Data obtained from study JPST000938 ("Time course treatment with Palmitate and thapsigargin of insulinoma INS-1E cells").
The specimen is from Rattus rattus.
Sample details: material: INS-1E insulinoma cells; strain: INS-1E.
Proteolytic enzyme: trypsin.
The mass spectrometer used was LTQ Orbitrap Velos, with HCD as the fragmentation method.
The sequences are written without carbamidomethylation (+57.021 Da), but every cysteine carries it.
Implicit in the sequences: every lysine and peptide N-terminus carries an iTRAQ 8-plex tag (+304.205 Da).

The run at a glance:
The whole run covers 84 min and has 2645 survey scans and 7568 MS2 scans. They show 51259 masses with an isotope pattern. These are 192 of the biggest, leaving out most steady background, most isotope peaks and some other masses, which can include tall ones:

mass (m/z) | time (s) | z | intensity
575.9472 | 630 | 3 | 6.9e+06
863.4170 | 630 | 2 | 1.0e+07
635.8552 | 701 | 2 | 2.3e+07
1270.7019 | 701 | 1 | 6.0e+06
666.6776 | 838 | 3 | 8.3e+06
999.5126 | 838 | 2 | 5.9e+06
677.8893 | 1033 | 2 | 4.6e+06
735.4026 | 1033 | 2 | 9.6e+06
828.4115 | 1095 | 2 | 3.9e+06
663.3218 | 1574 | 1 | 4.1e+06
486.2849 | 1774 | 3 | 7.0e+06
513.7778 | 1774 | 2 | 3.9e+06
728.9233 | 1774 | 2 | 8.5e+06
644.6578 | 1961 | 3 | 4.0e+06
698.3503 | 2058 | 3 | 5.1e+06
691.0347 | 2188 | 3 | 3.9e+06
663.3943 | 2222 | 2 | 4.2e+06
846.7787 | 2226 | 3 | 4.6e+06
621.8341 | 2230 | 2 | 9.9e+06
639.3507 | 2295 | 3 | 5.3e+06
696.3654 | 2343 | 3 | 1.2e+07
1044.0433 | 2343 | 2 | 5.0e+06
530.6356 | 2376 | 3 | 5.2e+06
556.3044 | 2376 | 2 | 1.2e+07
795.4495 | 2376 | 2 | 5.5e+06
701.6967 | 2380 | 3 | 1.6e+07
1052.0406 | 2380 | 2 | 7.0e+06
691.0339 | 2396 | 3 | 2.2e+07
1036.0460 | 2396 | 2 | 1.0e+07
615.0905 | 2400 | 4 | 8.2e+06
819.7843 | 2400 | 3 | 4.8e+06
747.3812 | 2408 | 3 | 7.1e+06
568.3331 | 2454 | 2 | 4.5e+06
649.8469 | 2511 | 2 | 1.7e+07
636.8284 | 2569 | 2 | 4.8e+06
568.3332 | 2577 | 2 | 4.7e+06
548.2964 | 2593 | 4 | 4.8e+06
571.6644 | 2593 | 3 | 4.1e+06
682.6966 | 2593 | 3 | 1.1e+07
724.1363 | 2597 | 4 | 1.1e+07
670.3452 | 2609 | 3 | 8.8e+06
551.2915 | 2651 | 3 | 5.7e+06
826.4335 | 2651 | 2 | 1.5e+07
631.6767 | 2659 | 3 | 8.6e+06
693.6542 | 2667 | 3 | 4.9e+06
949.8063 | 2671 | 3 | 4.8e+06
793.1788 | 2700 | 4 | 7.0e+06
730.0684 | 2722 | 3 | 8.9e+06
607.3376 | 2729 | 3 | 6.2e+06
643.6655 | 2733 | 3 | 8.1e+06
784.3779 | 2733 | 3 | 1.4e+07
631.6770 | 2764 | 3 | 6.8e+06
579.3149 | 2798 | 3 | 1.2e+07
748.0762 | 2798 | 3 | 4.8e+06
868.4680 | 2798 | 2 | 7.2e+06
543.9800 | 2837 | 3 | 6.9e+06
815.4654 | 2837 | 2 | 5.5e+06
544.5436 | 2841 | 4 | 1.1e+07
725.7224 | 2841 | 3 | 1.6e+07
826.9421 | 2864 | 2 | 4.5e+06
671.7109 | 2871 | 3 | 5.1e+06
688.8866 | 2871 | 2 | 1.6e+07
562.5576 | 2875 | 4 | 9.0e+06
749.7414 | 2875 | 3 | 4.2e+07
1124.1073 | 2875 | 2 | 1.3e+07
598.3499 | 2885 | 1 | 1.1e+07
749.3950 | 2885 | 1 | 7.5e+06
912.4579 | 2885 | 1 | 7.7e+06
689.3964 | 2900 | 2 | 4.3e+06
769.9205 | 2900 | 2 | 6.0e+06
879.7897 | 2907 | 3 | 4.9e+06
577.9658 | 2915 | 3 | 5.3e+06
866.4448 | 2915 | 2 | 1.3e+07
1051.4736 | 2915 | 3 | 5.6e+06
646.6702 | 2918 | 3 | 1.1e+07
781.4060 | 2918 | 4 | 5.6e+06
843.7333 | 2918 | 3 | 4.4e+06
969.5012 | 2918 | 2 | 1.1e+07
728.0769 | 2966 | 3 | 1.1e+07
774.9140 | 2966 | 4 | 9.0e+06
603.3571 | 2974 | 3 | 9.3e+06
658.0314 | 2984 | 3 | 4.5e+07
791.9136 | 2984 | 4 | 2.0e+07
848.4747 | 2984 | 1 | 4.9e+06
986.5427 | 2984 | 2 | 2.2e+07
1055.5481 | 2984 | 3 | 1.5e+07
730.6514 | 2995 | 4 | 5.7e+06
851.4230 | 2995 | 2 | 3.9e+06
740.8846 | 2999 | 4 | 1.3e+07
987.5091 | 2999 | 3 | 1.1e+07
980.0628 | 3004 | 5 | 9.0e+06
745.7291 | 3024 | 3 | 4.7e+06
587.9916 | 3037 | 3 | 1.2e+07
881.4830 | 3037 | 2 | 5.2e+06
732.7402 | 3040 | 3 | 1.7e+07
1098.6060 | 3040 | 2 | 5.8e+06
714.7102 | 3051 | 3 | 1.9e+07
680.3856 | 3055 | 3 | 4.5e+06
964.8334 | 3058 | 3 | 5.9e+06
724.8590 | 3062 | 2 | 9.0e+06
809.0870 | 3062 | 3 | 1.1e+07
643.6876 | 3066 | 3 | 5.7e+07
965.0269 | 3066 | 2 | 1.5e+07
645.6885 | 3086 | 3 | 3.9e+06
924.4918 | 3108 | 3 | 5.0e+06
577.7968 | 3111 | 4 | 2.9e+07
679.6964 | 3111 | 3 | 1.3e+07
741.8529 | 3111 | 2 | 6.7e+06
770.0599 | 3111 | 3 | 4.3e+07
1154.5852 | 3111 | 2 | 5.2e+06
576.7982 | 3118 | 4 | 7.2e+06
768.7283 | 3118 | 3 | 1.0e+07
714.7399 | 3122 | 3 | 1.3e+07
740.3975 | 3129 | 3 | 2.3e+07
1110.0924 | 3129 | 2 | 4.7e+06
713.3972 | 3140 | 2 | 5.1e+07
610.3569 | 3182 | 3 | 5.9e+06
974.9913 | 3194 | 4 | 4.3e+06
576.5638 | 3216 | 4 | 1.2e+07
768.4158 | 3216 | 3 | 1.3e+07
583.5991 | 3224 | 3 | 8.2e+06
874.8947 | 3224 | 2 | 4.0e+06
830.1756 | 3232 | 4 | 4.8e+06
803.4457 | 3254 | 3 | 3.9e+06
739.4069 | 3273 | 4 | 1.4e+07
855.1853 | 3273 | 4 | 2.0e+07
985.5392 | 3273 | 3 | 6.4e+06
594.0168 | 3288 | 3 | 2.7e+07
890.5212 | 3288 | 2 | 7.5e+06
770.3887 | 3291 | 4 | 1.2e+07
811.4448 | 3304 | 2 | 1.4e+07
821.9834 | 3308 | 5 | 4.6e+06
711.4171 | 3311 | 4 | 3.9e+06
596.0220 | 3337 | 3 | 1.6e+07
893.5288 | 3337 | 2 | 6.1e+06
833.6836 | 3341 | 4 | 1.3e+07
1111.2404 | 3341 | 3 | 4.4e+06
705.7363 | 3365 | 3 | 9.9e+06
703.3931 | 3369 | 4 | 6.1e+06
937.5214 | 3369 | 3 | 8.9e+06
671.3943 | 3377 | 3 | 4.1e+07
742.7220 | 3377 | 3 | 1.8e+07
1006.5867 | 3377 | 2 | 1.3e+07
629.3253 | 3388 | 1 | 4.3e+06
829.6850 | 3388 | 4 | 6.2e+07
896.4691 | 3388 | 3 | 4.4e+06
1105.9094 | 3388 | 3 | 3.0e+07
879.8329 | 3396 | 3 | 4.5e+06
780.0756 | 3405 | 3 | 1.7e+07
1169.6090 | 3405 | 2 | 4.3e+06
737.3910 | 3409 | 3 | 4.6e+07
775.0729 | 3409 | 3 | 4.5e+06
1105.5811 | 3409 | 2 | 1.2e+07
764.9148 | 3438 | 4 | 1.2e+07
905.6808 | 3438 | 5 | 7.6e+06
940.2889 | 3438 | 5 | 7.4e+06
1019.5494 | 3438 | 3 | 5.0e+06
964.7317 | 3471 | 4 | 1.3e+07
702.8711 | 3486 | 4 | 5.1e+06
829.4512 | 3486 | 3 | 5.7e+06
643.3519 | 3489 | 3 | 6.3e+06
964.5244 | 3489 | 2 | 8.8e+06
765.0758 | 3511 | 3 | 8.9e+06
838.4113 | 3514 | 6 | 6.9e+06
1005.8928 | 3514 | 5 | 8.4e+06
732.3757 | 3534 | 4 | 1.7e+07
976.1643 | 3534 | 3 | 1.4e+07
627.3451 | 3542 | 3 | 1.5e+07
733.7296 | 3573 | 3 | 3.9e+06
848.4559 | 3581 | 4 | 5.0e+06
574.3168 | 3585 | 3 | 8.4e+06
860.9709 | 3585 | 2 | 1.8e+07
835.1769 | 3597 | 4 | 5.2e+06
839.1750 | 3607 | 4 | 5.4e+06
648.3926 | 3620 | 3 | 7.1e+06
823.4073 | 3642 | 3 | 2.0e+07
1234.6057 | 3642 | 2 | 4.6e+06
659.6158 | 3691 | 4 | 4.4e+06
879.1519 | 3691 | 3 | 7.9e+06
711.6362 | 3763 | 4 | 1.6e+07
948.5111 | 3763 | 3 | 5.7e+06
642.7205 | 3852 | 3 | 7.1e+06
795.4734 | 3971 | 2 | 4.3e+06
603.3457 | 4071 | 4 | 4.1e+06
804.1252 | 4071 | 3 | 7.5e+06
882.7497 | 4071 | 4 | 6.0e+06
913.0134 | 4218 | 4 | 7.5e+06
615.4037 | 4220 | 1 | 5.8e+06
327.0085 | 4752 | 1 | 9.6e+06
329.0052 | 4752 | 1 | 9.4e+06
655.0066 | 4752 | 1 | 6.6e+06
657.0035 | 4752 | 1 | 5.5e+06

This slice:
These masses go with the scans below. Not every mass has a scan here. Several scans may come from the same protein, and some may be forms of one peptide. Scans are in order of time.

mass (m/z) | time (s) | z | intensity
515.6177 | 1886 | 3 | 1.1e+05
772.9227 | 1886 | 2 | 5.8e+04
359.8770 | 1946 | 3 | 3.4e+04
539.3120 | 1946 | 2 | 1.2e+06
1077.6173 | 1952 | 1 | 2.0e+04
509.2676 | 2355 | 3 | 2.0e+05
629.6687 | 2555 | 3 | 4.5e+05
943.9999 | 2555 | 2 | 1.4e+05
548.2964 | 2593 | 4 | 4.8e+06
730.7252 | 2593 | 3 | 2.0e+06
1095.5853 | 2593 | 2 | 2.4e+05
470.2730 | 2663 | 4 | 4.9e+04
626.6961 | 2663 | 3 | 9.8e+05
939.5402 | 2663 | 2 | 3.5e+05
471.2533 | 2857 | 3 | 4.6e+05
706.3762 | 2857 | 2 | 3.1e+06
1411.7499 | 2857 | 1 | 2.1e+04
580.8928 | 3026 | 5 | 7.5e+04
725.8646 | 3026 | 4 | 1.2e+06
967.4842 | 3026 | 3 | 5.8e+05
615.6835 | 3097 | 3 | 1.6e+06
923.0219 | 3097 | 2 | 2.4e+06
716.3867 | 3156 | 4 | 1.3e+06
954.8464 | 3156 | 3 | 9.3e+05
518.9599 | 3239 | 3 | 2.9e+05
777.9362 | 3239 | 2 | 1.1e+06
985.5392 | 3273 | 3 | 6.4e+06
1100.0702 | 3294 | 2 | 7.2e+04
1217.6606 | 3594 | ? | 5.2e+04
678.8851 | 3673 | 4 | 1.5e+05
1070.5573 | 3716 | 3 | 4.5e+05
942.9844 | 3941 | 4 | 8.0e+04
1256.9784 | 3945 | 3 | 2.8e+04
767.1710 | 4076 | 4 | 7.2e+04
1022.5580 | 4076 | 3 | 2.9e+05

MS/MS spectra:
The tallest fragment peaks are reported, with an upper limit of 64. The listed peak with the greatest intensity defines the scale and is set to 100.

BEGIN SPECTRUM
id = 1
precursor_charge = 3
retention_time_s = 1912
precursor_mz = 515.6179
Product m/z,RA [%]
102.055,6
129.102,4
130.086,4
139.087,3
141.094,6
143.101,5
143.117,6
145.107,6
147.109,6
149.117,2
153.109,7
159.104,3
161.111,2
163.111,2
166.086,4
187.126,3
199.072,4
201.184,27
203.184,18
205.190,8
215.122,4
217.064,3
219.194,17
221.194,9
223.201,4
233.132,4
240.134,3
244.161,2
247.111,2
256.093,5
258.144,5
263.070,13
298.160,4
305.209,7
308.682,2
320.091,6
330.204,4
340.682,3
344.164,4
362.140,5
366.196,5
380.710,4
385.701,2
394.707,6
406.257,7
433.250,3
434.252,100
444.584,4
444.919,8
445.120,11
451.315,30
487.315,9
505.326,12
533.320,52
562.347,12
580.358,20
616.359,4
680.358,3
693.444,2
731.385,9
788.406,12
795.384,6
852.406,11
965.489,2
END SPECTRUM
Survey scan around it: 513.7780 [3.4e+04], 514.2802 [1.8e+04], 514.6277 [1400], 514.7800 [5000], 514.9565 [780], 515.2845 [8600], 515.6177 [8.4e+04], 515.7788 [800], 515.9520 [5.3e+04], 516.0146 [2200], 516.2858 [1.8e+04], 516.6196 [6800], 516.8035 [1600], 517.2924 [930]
Fragment annotation: immonium E (102.055) | int. VM(+15.99) (247.111) | int. M(+15.99)D (263.070) | intact tag (305.209) | int. M(+15.99)DG (320.091) | int. VM(+15.99)D (362.140) | a1 (406.257) | y5^2 (433.250) | b1 (434.252) | y1 (451.315) | a2 (505.326) | b2 (533.320) | y2-18 (562.347) | y2 (580.358) | b3-64 (616.359) | b3 (680.358) | y3 (693.444) | b4-64 (731.385) | b5-64 (788.406) | b4 (795.384) | b5 (852.406) | b6 (965.489)
Likeliest peptide: EVM(+15.99)DGLEK - 99%

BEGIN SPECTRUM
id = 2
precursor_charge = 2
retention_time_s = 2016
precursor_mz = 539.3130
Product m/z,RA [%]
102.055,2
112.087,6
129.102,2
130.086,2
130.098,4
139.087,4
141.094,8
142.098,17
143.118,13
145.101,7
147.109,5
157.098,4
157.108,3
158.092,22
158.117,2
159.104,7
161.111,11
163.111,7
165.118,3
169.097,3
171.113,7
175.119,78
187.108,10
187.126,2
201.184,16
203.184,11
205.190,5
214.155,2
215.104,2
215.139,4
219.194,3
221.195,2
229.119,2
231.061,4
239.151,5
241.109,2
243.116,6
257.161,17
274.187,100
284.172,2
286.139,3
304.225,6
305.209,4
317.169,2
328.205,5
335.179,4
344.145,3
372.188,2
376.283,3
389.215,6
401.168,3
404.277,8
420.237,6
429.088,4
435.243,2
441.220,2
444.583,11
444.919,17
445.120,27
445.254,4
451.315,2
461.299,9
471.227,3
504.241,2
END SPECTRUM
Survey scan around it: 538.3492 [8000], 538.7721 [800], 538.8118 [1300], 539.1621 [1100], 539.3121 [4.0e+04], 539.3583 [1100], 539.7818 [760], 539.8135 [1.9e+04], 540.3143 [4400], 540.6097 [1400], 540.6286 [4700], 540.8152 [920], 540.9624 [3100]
Fragment annotation: immonium R-17 (112.087) | int. GI-28 (143.118) | y1-18 (157.108) | y1-17 (158.092) | int. GI (171.113) | y1 (175.119) | int. DV-28 (187.108) | int. DV (215.104) | int. ID (229.119) | int. DD (231.061) | y2-17 (257.161) | y2 (274.187) | int. GID (286.139) | intact tag (305.209) | int. IDD (344.145) | y3-17 (372.188) | a1 (376.283) | y3 (389.215) | int. GIDD (401.168) | b1 (404.277) | b2 (461.299) | y4 (504.241)
Likeliest peptide: VGIDDVR - 99%

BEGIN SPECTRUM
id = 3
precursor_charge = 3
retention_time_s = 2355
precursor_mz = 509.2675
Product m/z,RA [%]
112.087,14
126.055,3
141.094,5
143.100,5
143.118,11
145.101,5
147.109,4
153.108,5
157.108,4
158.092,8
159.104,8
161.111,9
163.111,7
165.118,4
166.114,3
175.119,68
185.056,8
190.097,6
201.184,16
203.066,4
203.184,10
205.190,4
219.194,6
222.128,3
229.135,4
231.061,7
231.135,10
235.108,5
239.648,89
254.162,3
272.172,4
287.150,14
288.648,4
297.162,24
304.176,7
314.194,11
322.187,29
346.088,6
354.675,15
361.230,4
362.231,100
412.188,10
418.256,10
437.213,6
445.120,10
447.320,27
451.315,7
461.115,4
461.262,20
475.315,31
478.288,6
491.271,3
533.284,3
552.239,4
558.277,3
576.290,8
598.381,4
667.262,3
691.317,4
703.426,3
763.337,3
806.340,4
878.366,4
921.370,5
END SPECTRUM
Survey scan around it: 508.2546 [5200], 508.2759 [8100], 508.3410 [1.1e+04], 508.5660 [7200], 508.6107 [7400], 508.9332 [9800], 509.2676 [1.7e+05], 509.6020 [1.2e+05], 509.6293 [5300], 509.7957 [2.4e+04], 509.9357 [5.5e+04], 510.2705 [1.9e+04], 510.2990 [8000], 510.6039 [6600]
Fragment annotation: immonium R-17 (112.087) | y1-18 (157.108) | y1-17 (158.092) | y2^2 (166.114) | y1 (175.119) | int. DD-28 (203.066) | int. DD (231.061) | y3-17^2 (231.135) | y3^2 (239.648) | y4-17^2 (288.648) | y4^2 (297.162) | int. FR (304.176) | y2-17 (314.194) | int. DDD (346.088) | y5^2 (354.675) | b1 (362.231) | y6^2 (412.188) | a2 (447.320) | int. DDDD (461.115) | y3-17 (461.262) | b2 (475.315) | y3 (478.288) | y4-17 (576.290) | y5-17 (691.317) | b4 (703.426) | y6-17 (806.340) | y7-17 (921.370)
Likeliest peptide: GIIDDDDFRR - 99%

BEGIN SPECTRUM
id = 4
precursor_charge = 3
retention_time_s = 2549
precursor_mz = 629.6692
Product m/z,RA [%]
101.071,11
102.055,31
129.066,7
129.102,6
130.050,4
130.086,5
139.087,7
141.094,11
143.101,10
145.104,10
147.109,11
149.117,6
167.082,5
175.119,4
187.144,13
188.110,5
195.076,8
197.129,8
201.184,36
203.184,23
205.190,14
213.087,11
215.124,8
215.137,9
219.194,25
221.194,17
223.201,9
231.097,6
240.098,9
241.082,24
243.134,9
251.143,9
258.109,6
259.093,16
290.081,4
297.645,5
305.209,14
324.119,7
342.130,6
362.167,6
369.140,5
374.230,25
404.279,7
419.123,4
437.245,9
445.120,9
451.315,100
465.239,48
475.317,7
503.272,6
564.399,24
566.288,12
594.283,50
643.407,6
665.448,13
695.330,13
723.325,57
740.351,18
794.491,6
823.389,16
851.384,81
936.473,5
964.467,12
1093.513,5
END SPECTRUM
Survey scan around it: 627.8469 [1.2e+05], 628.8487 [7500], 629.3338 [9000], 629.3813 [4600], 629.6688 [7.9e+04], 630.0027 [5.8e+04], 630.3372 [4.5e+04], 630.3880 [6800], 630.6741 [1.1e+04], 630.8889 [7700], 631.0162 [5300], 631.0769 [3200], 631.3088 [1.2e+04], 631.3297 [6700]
Fragment annotation: immonium Q (101.071) | immonium E (102.055) | int. TI-28 (187.144) | int. TI-18 (197.129) | int. ET-18 (213.087) | int. TI (215.137) | int. ET (231.097) | int. EQ-18 (240.098) | int. EE-18 (241.082) | int. LE (243.134) | int. EQ (258.109) | int. EE (259.093) | intact tag (305.209) | a1 (437.245) | y1 (451.315) | b1 (465.239) | y2 (564.399) | a2 (566.288) | b2 (594.283) | y3 (665.448) | a3 (695.330) | b3 (723.325) | y4 (794.491) | a4 (823.389) | b4 (851.384) | a5 (936.473) | b5 (964.467) | b6 (1093.513)
Likeliest peptide: CEEQLEETIK - 99%

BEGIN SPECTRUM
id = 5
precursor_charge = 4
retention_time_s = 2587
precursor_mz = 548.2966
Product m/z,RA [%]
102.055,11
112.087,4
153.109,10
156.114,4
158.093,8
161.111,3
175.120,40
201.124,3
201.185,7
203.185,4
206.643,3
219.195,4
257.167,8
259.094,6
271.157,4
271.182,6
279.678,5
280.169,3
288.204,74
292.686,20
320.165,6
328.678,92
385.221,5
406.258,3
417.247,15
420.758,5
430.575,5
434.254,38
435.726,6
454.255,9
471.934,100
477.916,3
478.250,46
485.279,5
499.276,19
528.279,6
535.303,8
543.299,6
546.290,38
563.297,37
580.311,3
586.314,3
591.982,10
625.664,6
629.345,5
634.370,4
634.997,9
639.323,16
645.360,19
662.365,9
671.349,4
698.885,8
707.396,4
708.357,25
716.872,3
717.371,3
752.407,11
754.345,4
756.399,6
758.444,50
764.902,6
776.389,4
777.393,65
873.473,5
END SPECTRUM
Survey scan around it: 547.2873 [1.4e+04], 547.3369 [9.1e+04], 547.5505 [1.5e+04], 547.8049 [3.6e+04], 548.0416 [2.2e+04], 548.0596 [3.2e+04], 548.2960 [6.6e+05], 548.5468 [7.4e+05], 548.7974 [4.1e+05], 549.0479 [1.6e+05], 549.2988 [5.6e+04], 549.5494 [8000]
Fragment annotation: immonium E (102.055) | immonium R-17 (112.087) | y1-17 (158.093) | y1 (175.120) | int. EE (259.094) | y2 (288.204) | a1 (406.258) | y3 (417.247) | b1 (434.254) | y11^3 (471.934) | b9^3 (478.250) | y4-18 (528.279) | a2 (535.303) | y13^3 (543.299) | y4 (546.290) | b2 (563.297) | y14^3 (586.314) | b12^3 (591.982) | a3 (634.370) | b13^3 (634.997) | y5 (645.360) | b3 (662.365) | y11-17^2 (698.885) | y11^2 (707.396) | b9-17^2 (708.357) | b9^2 (716.872) | b9^2 M+1 (717.371) | y12-17^2 (756.399) | y6 (758.444) | b4 (777.393) | y7 (873.473)
Likeliest peptide: EEVDVRREDLVEEIR - 99%

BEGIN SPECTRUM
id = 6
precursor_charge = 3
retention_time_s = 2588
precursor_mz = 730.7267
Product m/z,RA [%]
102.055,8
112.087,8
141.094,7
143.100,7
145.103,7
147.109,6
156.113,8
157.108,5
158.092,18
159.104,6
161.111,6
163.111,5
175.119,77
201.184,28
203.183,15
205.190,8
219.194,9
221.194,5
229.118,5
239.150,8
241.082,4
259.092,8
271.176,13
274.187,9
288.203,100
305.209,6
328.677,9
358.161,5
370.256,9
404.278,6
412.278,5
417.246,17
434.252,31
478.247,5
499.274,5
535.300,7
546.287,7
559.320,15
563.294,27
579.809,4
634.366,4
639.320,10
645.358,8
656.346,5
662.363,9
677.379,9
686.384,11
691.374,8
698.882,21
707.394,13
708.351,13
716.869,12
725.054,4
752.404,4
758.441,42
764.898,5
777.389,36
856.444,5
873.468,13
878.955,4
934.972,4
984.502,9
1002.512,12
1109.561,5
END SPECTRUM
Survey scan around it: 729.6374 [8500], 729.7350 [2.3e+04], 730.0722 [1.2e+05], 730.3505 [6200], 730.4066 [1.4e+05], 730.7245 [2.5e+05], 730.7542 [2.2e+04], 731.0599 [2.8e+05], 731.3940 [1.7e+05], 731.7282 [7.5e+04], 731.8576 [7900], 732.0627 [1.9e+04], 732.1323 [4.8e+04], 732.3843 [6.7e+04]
The same neutral mass as scan 5, in a different charge state and at about the same time. Shared peaks include scan 5's y1, y2, y3, y4, y5, y6, y7 and y11^2.
Fragment annotation: immonium E (102.055) | immonium R-17 (112.087) | y1-18 (157.108) | y1-17 (158.092) | y1 (175.119) | int. EV (229.118) | int. EE-18 (241.082) | int. EE (259.092) | y2-17 (271.176) | y2 (288.203) | intact tag (305.209) | int. EDL (358.161) | int. VRR (412.278) | y3 (417.246) | b1 (434.252) | a2 (535.300) | y4 (546.287) | b2 (563.294) | y9^2 (579.809) | a3 (634.366) | y5 (645.358) | b3 (662.363) | y11-17^2 (698.882) | y11^2 (707.394) | b9-17^2 (708.351) | b9^2 (716.869) | p-17^3 (725.054) | y6 (758.441) | b4 (777.389) | y7-17 (856.444) | y7 (873.468) | y14^2 (878.955) | y8-18 (984.502) | y8 (1002.512)
Likeliest peptide: EEVDVRREDLVEEIR - 99%

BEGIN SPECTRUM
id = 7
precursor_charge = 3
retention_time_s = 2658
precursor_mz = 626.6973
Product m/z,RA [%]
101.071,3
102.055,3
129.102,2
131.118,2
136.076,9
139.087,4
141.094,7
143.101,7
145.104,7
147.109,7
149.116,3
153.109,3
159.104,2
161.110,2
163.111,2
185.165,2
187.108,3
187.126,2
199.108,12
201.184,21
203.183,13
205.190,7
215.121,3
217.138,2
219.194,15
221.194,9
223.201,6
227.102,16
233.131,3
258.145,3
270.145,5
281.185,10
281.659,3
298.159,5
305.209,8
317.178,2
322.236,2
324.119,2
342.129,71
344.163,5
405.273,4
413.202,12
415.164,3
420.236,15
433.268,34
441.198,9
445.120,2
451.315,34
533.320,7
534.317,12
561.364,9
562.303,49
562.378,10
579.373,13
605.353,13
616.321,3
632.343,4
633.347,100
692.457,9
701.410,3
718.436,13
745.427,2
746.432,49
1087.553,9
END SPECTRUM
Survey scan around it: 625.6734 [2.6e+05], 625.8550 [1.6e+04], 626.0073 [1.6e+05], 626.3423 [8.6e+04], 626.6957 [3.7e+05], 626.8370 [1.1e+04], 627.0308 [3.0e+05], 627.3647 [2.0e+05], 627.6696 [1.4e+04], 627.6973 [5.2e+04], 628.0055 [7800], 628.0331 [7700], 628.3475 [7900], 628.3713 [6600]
Fragment annotation: immonium Q (101.071) | immonium E (102.055) | int. PE-28 (199.108) | int. PE (227.102) | intact tag (305.209) | int. PED-18 (324.119) | int. PED (342.129) | a1 (405.273) | b1 (433.268) | int. PEDV (441.198) | y1 (451.315) | a2 (534.317) | y2-18 (561.364) | y2 (579.373) | a3 (605.353) | b3-17 (616.321) | b3 (633.347) | y3 (692.457) | a4 (718.436) | b4 (746.432) | b7 (1087.553)
Likeliest peptide: QEAIPEDVIQK - 99%

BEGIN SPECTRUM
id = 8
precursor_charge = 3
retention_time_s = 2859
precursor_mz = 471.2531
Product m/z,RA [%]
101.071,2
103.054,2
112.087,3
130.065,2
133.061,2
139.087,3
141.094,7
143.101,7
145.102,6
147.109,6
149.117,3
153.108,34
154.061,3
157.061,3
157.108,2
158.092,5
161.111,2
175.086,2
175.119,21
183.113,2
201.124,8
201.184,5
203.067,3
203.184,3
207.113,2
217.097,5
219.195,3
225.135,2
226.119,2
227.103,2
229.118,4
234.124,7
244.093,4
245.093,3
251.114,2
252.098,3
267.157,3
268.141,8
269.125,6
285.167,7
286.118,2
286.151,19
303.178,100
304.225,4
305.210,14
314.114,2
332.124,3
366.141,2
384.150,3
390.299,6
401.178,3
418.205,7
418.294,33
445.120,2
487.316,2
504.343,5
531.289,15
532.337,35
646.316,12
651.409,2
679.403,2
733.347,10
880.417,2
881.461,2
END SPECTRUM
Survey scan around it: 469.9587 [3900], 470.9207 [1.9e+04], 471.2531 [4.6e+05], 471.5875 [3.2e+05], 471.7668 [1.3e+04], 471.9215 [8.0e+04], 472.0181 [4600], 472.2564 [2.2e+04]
Fragment annotation: immonium Q (101.071) | immonium R-17 (112.087) | y1-18 (157.108) | y1-17 (158.092) | y1 (175.119) | int. DL-28 (201.124) | int. SD (203.067) | int. DL (229.118) | int. DQ (244.093) | y2-18 (285.167) | y2-17 (286.151) | y2 (303.178) | intact tag (305.210) | a1 (390.299) | y3-17 (401.178) | y3 (418.205) | b1 (418.294) | a2 (504.343) | y4 (531.289) | b2 (532.337) | y5 (646.316) | a3 (651.409) | b3 (679.403) | y6 (733.347) | y7 (880.417) | b5 (881.461)
Likeliest peptide: INFSDLDQR - 99%

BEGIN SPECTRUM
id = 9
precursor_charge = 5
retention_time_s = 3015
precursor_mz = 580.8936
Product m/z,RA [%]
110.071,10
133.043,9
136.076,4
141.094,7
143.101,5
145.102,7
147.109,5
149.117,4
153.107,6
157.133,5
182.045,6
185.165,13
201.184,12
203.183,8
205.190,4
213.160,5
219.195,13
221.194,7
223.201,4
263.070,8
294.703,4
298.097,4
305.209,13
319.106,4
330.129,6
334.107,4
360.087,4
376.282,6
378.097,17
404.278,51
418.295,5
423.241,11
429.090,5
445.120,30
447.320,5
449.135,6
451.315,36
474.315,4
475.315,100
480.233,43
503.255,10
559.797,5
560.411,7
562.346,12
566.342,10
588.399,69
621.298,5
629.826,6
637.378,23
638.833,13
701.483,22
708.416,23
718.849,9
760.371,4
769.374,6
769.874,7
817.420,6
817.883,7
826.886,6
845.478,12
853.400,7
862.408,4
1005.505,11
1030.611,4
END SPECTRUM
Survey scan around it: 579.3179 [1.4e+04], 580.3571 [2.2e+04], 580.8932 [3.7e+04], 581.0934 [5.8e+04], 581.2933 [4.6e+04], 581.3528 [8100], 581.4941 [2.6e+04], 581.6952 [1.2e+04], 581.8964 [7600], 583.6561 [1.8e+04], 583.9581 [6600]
Fragment annotation: immonium H (110.071) | immonium C(cam) (133.043) | int. LV-28 (185.165) | int. LV (213.160) | int. DM(+15.99) (263.070) | int. CH (298.097) | intact tag (305.209) | int. TCG (319.106) | int. VDD (330.129) | int. DM(+15.99)A (334.107) | a1 (376.282) | int. DDM(+15.99) (378.097) | b1 (404.278) | y5^2 (423.241) | a2 (447.320) | int. DDM(+15.99)A (449.135) | y1 (451.315) | b2 (475.315) | y6^2 (503.255) | y7^2 (559.797) | a3 (560.411) | y2 (566.342) | b3 (588.399) | y9-18^2 (629.826) | y3 (637.378) | y9^2 (638.833) | b4 (701.483) | y4 (708.416) | y10^2 (718.849) | y11-18^2 (760.371) | y11^2 (769.374) | y11^2 M+1 (769.874) | y12-18^2 (817.883) | y12^2 (826.886) | y5 (845.478) | y13-18^2 (853.400) | y13^2 (862.408) | y6 (1005.505) | b7 (1030.611)
Likeliest peptide: VAILVDDM(+15.99)ADTCGTICHAADK - 99%

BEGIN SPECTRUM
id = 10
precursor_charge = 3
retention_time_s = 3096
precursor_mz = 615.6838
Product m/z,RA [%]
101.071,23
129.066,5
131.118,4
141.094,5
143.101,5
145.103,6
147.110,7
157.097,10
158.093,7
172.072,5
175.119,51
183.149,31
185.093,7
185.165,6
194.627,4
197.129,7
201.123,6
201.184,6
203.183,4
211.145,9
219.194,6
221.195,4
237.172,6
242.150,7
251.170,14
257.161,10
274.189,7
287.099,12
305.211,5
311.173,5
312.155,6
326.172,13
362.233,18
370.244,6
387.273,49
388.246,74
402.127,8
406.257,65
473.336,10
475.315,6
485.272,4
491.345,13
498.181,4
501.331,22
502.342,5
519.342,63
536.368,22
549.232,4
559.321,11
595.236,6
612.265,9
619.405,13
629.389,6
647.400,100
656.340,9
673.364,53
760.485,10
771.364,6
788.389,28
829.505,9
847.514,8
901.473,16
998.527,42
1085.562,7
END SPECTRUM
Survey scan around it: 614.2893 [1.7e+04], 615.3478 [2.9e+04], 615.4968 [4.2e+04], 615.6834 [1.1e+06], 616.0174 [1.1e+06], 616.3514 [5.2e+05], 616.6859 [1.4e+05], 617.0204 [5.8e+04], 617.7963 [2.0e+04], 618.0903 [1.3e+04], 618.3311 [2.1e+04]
Fragment annotation: immonium Q (101.071) | int. SP-28 (157.097) | y1-17 (158.093) | int. NG (172.072) | y1 (175.119) | int. PL-28 (183.149) | int. SP (185.093) | int. IS (201.123) | int. PL (211.145) | int. LQ (242.150) | y2-17 (257.161) | y2 (274.189) | int. DNG (287.099) | intact tag (305.211) | int. PLD (326.172) | y3-17 (370.244) | y3 (387.273) | int. DNGD (402.127) | b1 (406.257) | y4-17 (485.272) | a2 (491.345) | b2-18 (501.331) | b2-18 M+1 (502.342) | b2 (519.342) | y5 (559.321) | int. PLDNGD (612.265) | a3 (619.405) | b3-18 (629.389) | b3 (647.400) | y6-17 (656.340) | y6 (673.364) | b4 (760.485) | y7-17 (771.364) | y7 (788.389) | b5-18 (829.505) | b5 (847.514) | y8 (901.473) | y9 (998.527) | y10 (1085.562)
Likeliest peptide: TLQISPLDNGDLVR - 99%

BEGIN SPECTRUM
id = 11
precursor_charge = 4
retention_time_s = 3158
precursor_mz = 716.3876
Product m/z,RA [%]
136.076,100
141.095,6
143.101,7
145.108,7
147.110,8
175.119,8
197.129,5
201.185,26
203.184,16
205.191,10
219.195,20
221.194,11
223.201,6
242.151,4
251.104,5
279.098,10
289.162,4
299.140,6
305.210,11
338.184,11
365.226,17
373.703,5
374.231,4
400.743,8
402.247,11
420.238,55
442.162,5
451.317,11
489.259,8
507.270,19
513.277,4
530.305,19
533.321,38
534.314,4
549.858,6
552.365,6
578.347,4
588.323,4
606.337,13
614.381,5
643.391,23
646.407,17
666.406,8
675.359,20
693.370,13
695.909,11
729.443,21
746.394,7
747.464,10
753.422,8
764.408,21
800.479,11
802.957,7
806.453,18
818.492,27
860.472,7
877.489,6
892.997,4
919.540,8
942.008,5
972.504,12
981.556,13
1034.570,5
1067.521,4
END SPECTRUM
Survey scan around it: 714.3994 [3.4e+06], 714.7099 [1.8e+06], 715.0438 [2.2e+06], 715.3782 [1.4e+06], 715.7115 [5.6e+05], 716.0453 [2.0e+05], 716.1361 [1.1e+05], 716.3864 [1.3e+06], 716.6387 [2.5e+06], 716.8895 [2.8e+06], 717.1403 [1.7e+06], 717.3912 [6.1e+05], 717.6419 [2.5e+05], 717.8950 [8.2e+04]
Fragment annotation: immonium Y (136.076) | y1 (175.119) | int. LQ (242.151) | y2 (289.162) | intact tag (305.210) | y3 (402.247) | b1 (420.238) | b2-18 (489.259) | b2 (507.270) | y4-17 (513.277) | y4 (530.305) | a3 (578.347) | b3-18 (588.323) | b3 (606.337) | y5 (643.391) | b4-18 (675.359) | b4 (693.370) | b5-18 (746.394) | b5 (764.408) | y6 (806.453) | b6 (877.489) | y7 (919.540) | b13^2 (972.504) | y8 (1034.570)
Likeliest peptide: DSVSALSDKTSEDLYLQLNR - 99%

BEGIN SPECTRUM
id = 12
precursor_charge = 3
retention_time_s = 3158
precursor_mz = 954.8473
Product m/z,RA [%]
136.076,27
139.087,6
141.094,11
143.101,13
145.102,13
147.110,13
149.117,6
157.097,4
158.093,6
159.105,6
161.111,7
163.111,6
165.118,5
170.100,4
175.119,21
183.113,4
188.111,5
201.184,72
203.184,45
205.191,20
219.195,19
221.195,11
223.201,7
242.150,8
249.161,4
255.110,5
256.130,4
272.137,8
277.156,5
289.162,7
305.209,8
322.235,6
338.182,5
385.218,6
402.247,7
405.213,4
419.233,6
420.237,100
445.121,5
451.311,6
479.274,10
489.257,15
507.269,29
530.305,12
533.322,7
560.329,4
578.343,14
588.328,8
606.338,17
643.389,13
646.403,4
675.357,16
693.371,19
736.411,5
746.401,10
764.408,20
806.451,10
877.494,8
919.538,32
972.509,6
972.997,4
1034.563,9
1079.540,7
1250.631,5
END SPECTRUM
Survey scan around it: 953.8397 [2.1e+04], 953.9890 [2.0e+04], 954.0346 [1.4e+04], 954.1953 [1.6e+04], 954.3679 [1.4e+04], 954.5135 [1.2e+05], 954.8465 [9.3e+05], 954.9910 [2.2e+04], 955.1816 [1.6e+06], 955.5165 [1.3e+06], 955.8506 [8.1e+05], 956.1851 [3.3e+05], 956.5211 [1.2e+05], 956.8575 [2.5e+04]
Same neutral mass as scan 11, at another charge and at about the same time. The peaks in common include that scan's y1, y2, y3, y4, y5, y6, y7 and y8.
Fragment annotation: immonium Y (136.076) | y1-17 (158.093) | y1 (175.119) | int. LQ (242.150) | int. LY-28 (249.161) | y2-17 (272.137) | int. LY (277.156) | y2 (289.162) | intact tag (305.209) | y3-17 (385.218) | y3 (402.247) | int. YLQ (405.213) | b1 (420.237) | a2 (479.274) | b2-18 (489.257) | b2 (507.269) | y4 (530.305) | a3 (578.343) | b3-18 (588.328) | b3 (606.338) | y5 (643.389) | b4-18 (675.357) | b4 (693.371) | a5 (736.411) | b5-18 (746.401) | b5 (764.408) | y6 (806.451) | b6 (877.494) | y7 (919.538) | b13^2 (972.509) | b13^2 M+1 (972.997) | y8 (1034.563) | b8 (1079.540) | y10 (1250.631)
Likeliest peptide: DSVSALSDKTSEDLYLQLNR - 99%

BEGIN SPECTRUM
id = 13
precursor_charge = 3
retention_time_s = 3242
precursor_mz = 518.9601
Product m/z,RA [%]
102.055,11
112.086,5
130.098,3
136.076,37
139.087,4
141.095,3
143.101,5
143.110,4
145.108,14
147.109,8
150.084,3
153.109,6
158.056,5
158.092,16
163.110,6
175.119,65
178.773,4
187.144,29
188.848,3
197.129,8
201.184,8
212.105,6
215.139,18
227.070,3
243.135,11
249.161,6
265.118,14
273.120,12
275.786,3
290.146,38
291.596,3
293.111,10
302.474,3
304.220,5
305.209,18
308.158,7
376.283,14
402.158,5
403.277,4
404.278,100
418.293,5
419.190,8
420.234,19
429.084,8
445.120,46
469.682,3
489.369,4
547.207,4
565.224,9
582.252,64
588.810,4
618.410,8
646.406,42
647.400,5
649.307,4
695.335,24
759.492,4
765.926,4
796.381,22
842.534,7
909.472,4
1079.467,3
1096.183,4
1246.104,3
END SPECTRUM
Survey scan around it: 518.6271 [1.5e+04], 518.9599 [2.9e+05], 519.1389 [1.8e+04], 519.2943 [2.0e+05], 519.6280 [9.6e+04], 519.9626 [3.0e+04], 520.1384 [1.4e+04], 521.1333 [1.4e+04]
Fragment annotation: immonium E (102.055) | immonium R-17 (112.086) | immonium Y (136.076) | y1-17 (158.092) | y1 (175.119) | int. IT-28 (187.144) | int. IT-18 (197.129) | int. IT (215.139) | int. IE (243.135) | int. YE-28 (265.118) | y2-17 (273.120) | y2 (290.146) | int. YE (293.111) | intact tag (305.209) | a1 (376.283) | y3-17 (402.158) | b1 (404.278) | y3 (419.190) | a2 (489.369) | y4-17 (565.224) | y4 (582.252) | a3 (618.410) | b3 (646.406) | b3 M+1 (647.400) | y5 (695.335) | b4 (759.492) | y6 (796.381) | b5-18 (842.534) | y7 (909.472)
Likeliest peptide: VIEITIYEDR - 99%

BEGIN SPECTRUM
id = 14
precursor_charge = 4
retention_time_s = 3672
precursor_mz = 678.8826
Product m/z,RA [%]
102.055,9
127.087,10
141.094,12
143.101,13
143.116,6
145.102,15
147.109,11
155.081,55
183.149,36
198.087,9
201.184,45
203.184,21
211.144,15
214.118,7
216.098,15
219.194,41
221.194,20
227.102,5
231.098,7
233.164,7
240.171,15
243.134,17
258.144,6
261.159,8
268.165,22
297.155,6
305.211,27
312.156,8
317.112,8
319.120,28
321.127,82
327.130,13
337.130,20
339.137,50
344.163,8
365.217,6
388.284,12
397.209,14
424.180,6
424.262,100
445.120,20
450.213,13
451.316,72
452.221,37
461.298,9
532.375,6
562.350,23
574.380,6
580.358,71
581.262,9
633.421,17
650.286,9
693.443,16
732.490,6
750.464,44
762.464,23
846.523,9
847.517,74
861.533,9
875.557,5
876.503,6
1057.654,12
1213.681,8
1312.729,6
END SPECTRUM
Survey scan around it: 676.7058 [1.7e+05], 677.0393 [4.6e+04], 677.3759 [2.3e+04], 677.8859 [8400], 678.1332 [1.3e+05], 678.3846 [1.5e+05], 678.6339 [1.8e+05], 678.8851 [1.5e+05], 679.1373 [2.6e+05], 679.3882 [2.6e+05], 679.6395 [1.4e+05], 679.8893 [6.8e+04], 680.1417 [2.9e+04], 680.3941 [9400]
Fragment annotation: no assignments
Likeliest peptide: no peptide assigned

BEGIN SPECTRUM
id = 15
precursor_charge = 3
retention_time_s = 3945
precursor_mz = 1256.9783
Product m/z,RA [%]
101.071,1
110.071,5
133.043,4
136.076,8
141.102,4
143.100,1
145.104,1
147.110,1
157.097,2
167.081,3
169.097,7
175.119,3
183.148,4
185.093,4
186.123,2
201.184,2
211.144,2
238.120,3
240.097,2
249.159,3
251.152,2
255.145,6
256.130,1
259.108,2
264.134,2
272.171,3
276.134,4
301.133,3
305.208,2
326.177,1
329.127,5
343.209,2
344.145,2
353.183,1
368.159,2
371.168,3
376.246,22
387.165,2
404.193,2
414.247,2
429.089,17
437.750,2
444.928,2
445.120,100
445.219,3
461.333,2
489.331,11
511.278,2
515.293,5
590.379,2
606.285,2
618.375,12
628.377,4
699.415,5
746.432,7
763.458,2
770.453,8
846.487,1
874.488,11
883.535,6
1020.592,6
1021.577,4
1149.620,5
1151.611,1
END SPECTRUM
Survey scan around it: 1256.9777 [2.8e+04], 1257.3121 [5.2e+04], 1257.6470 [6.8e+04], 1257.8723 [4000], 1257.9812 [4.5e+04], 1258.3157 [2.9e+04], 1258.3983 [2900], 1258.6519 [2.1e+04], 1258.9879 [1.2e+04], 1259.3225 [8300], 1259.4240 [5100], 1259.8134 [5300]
Fragment annotation: immonium Q (101.071) | immonium H (110.071) | immonium C(cam) (133.043) | immonium Y (136.076) | y1 (175.119) | int. SPA-18 (238.120) | y2-17 (255.145) | int. SPA (256.130) | y2 (272.171) | intact tag (305.208) | y3-17 (326.177) | int. PAC (329.127) | y3 (343.209) | int. LDD (344.145) | int. PSPA (353.183) | b1 (376.246) | int. QQF (404.193) | y4 (414.247) | a2 (461.333) | b2 (489.331) | y5 (515.293) | a3 (590.379) | int. PLEEH (606.285) | b3 (618.375) | y6 (628.377) | y7 (699.415) | b4 (746.432) | y8 (770.453) | a5 (846.487) | b5 (874.488) | y9 (883.535) | y10 (1020.592) | b7 (1149.620)
Likeliest peptide: ALEQQFQYILDDPSPACPLEEHLAALTAAPR - 99%

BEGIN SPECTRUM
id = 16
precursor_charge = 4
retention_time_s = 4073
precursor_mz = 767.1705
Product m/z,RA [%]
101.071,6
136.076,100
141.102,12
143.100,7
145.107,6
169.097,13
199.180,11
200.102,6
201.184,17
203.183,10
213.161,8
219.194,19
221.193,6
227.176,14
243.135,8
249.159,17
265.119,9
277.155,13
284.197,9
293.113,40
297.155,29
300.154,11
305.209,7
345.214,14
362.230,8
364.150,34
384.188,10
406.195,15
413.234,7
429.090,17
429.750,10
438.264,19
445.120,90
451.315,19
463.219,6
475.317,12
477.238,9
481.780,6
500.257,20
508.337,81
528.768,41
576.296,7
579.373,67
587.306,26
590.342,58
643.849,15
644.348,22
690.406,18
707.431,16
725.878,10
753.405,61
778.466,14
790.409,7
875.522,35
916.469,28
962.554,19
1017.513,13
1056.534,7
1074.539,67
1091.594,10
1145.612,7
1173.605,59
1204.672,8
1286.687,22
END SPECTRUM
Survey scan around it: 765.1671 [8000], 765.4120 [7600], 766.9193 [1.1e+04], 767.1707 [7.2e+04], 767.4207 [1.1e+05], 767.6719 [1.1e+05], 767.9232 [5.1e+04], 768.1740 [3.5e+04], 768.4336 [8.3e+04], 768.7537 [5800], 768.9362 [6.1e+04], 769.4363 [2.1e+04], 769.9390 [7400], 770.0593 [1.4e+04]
Fragment annotation: immonium Q (101.071) | immonium Y (136.076) | int. PA-28 (141.102) | int. PA (169.097) | int. LL-28 (199.180) | int. AQ (200.102) | int. VI (213.161) | int. LL (227.176) | int. LE (243.135) | int. IY-28 (249.159) | int. YT (265.119) | int. IY (277.155) | int. AVL (284.197) | int. YE (293.113) | int. PAQ (297.155) | int. EAV (300.154) | intact tag (305.209) | b1 (362.230) | int. YEA (364.150) | int. SPAQ (384.188) | int. IYE (406.195) | int. EAVL (413.234) | y6-17^2 (429.750) | y6^2 (438.264) | y1 (451.315) | int. YEAV (463.219) | b2 (475.317) | int. IYEA (477.238) | y7^2 (481.780) | y2 (508.337) | y3 (579.373) | b3 (590.342) | y4-17 (690.406) | y4 (707.431) | b4 (753.405) | y5 (778.466) | y6 (875.522) | b5 (916.469) | y7 (962.554) | b6 (1017.513) | b7-18 (1056.534) | b7 (1074.539) | y8 (1091.594) | a8 (1145.612) | b8 (1173.605) | y9 (1204.672) | b9 (1286.687)
Likeliest peptide: GLDYYTGVIYEAVLLESPAQAGK - 99%

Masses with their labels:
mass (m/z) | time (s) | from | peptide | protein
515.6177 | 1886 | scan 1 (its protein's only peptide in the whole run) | EVM(+15.99)DGLEK | Msh2 (rests on one peptide)
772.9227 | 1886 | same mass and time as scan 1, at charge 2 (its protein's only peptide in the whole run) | EVM(+15.99)DGLEK | Msh2 (rests on one peptide)
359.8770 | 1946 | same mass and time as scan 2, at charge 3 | VGIDDVR | Cmtr1
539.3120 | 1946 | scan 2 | VGIDDVR | Cmtr1
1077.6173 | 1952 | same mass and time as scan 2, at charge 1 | VGIDDVR | Cmtr1
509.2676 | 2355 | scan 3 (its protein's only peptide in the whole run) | GIIDDDDFRR | Tut7 (rests on one peptide)
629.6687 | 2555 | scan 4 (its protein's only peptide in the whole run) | CEEQLEETIK | Macroh2a2 (rests on one peptide)
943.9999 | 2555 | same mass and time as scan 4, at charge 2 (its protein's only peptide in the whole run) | CEEQLEETIK | Macroh2a2 (rests on one peptide)
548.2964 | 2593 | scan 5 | EEVDVRREDLVEEIR | Hars1
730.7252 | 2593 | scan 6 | EEVDVRREDLVEEIR | Hars1
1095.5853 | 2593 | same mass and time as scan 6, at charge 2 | EEVDVRREDLVEEIR | Hars1
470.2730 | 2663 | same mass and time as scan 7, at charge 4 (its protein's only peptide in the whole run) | QEAIPEDVIQK | Ide (rests on one peptide)
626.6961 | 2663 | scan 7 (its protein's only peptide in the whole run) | QEAIPEDVIQK | Ide (rests on one peptide)
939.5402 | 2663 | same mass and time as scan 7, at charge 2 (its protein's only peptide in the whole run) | QEAIPEDVIQK | Ide (rests on one peptide)
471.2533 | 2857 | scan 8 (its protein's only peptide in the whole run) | INFSDLDQR | Pcm1 (rests on one peptide)
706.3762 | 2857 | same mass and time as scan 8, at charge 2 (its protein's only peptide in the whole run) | INFSDLDQR | Pcm1 (rests on one peptide)
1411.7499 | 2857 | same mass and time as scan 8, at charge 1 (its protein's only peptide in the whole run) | INFSDLDQR | Pcm1 (rests on one peptide)
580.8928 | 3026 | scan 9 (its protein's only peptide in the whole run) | VAILVDDM(+15.99)ADTCGTICHAADK | Prps1 (or a close relative) (rests on one peptide)
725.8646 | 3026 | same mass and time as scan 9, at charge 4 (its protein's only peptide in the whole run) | VAILVDDM(+15.99)ADTCGTICHAADK | Prps1 (or a close relative) (rests on one peptide)
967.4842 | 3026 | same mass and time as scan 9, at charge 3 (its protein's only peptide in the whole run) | VAILVDDM(+15.99)ADTCGTICHAADK | Prps1 (or a close relative) (rests on one peptide)
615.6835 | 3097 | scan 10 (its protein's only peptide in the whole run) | TLQISPLDNGDLVR | Ptpn6 (rests on one peptide)
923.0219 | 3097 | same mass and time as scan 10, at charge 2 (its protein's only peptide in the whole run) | TLQISPLDNGDLVR | Ptpn6 (rests on one peptide)
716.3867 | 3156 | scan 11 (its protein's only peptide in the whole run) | DSVSALSDKTSEDLYLQLNR | Mospd2 (rests on one peptide)
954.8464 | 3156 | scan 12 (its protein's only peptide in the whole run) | DSVSALSDKTSEDLYLQLNR | Mospd2 (rests on one peptide)
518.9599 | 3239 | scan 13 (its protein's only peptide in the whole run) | VIEITIYEDR | Golga7 (rests on one peptide)
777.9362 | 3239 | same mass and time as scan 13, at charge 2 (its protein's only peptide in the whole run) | VIEITIYEDR | Golga7 (rests on one peptide)
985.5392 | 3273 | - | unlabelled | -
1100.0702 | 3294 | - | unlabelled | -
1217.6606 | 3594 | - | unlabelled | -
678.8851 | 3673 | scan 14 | unlabelled | -
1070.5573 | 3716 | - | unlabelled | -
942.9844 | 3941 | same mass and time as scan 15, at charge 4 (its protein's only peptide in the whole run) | ALEQQFQYILDDPSPACPLEEHLAALTAAPR | Cpt1c (rests on one peptide)
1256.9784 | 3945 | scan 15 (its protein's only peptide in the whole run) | ALEQQFQYILDDPSPACPLEEHLAALTAAPR | Cpt1c (rests on one peptide)
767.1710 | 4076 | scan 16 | GLDYYTGVIYEAVLLESPAQAGK | a variant or close relative of Hars1
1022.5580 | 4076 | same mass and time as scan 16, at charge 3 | GLDYYTGVIYEAVLLESPAQAGK | a variant or close relative of Hars1

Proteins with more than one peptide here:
- Scans 5, 6 and 16: 2 peptides of Histidine--tRNA ligase, cytoplasmic (Hars1, Q4QQV4, Rattus norvegicus) or of its close relatives.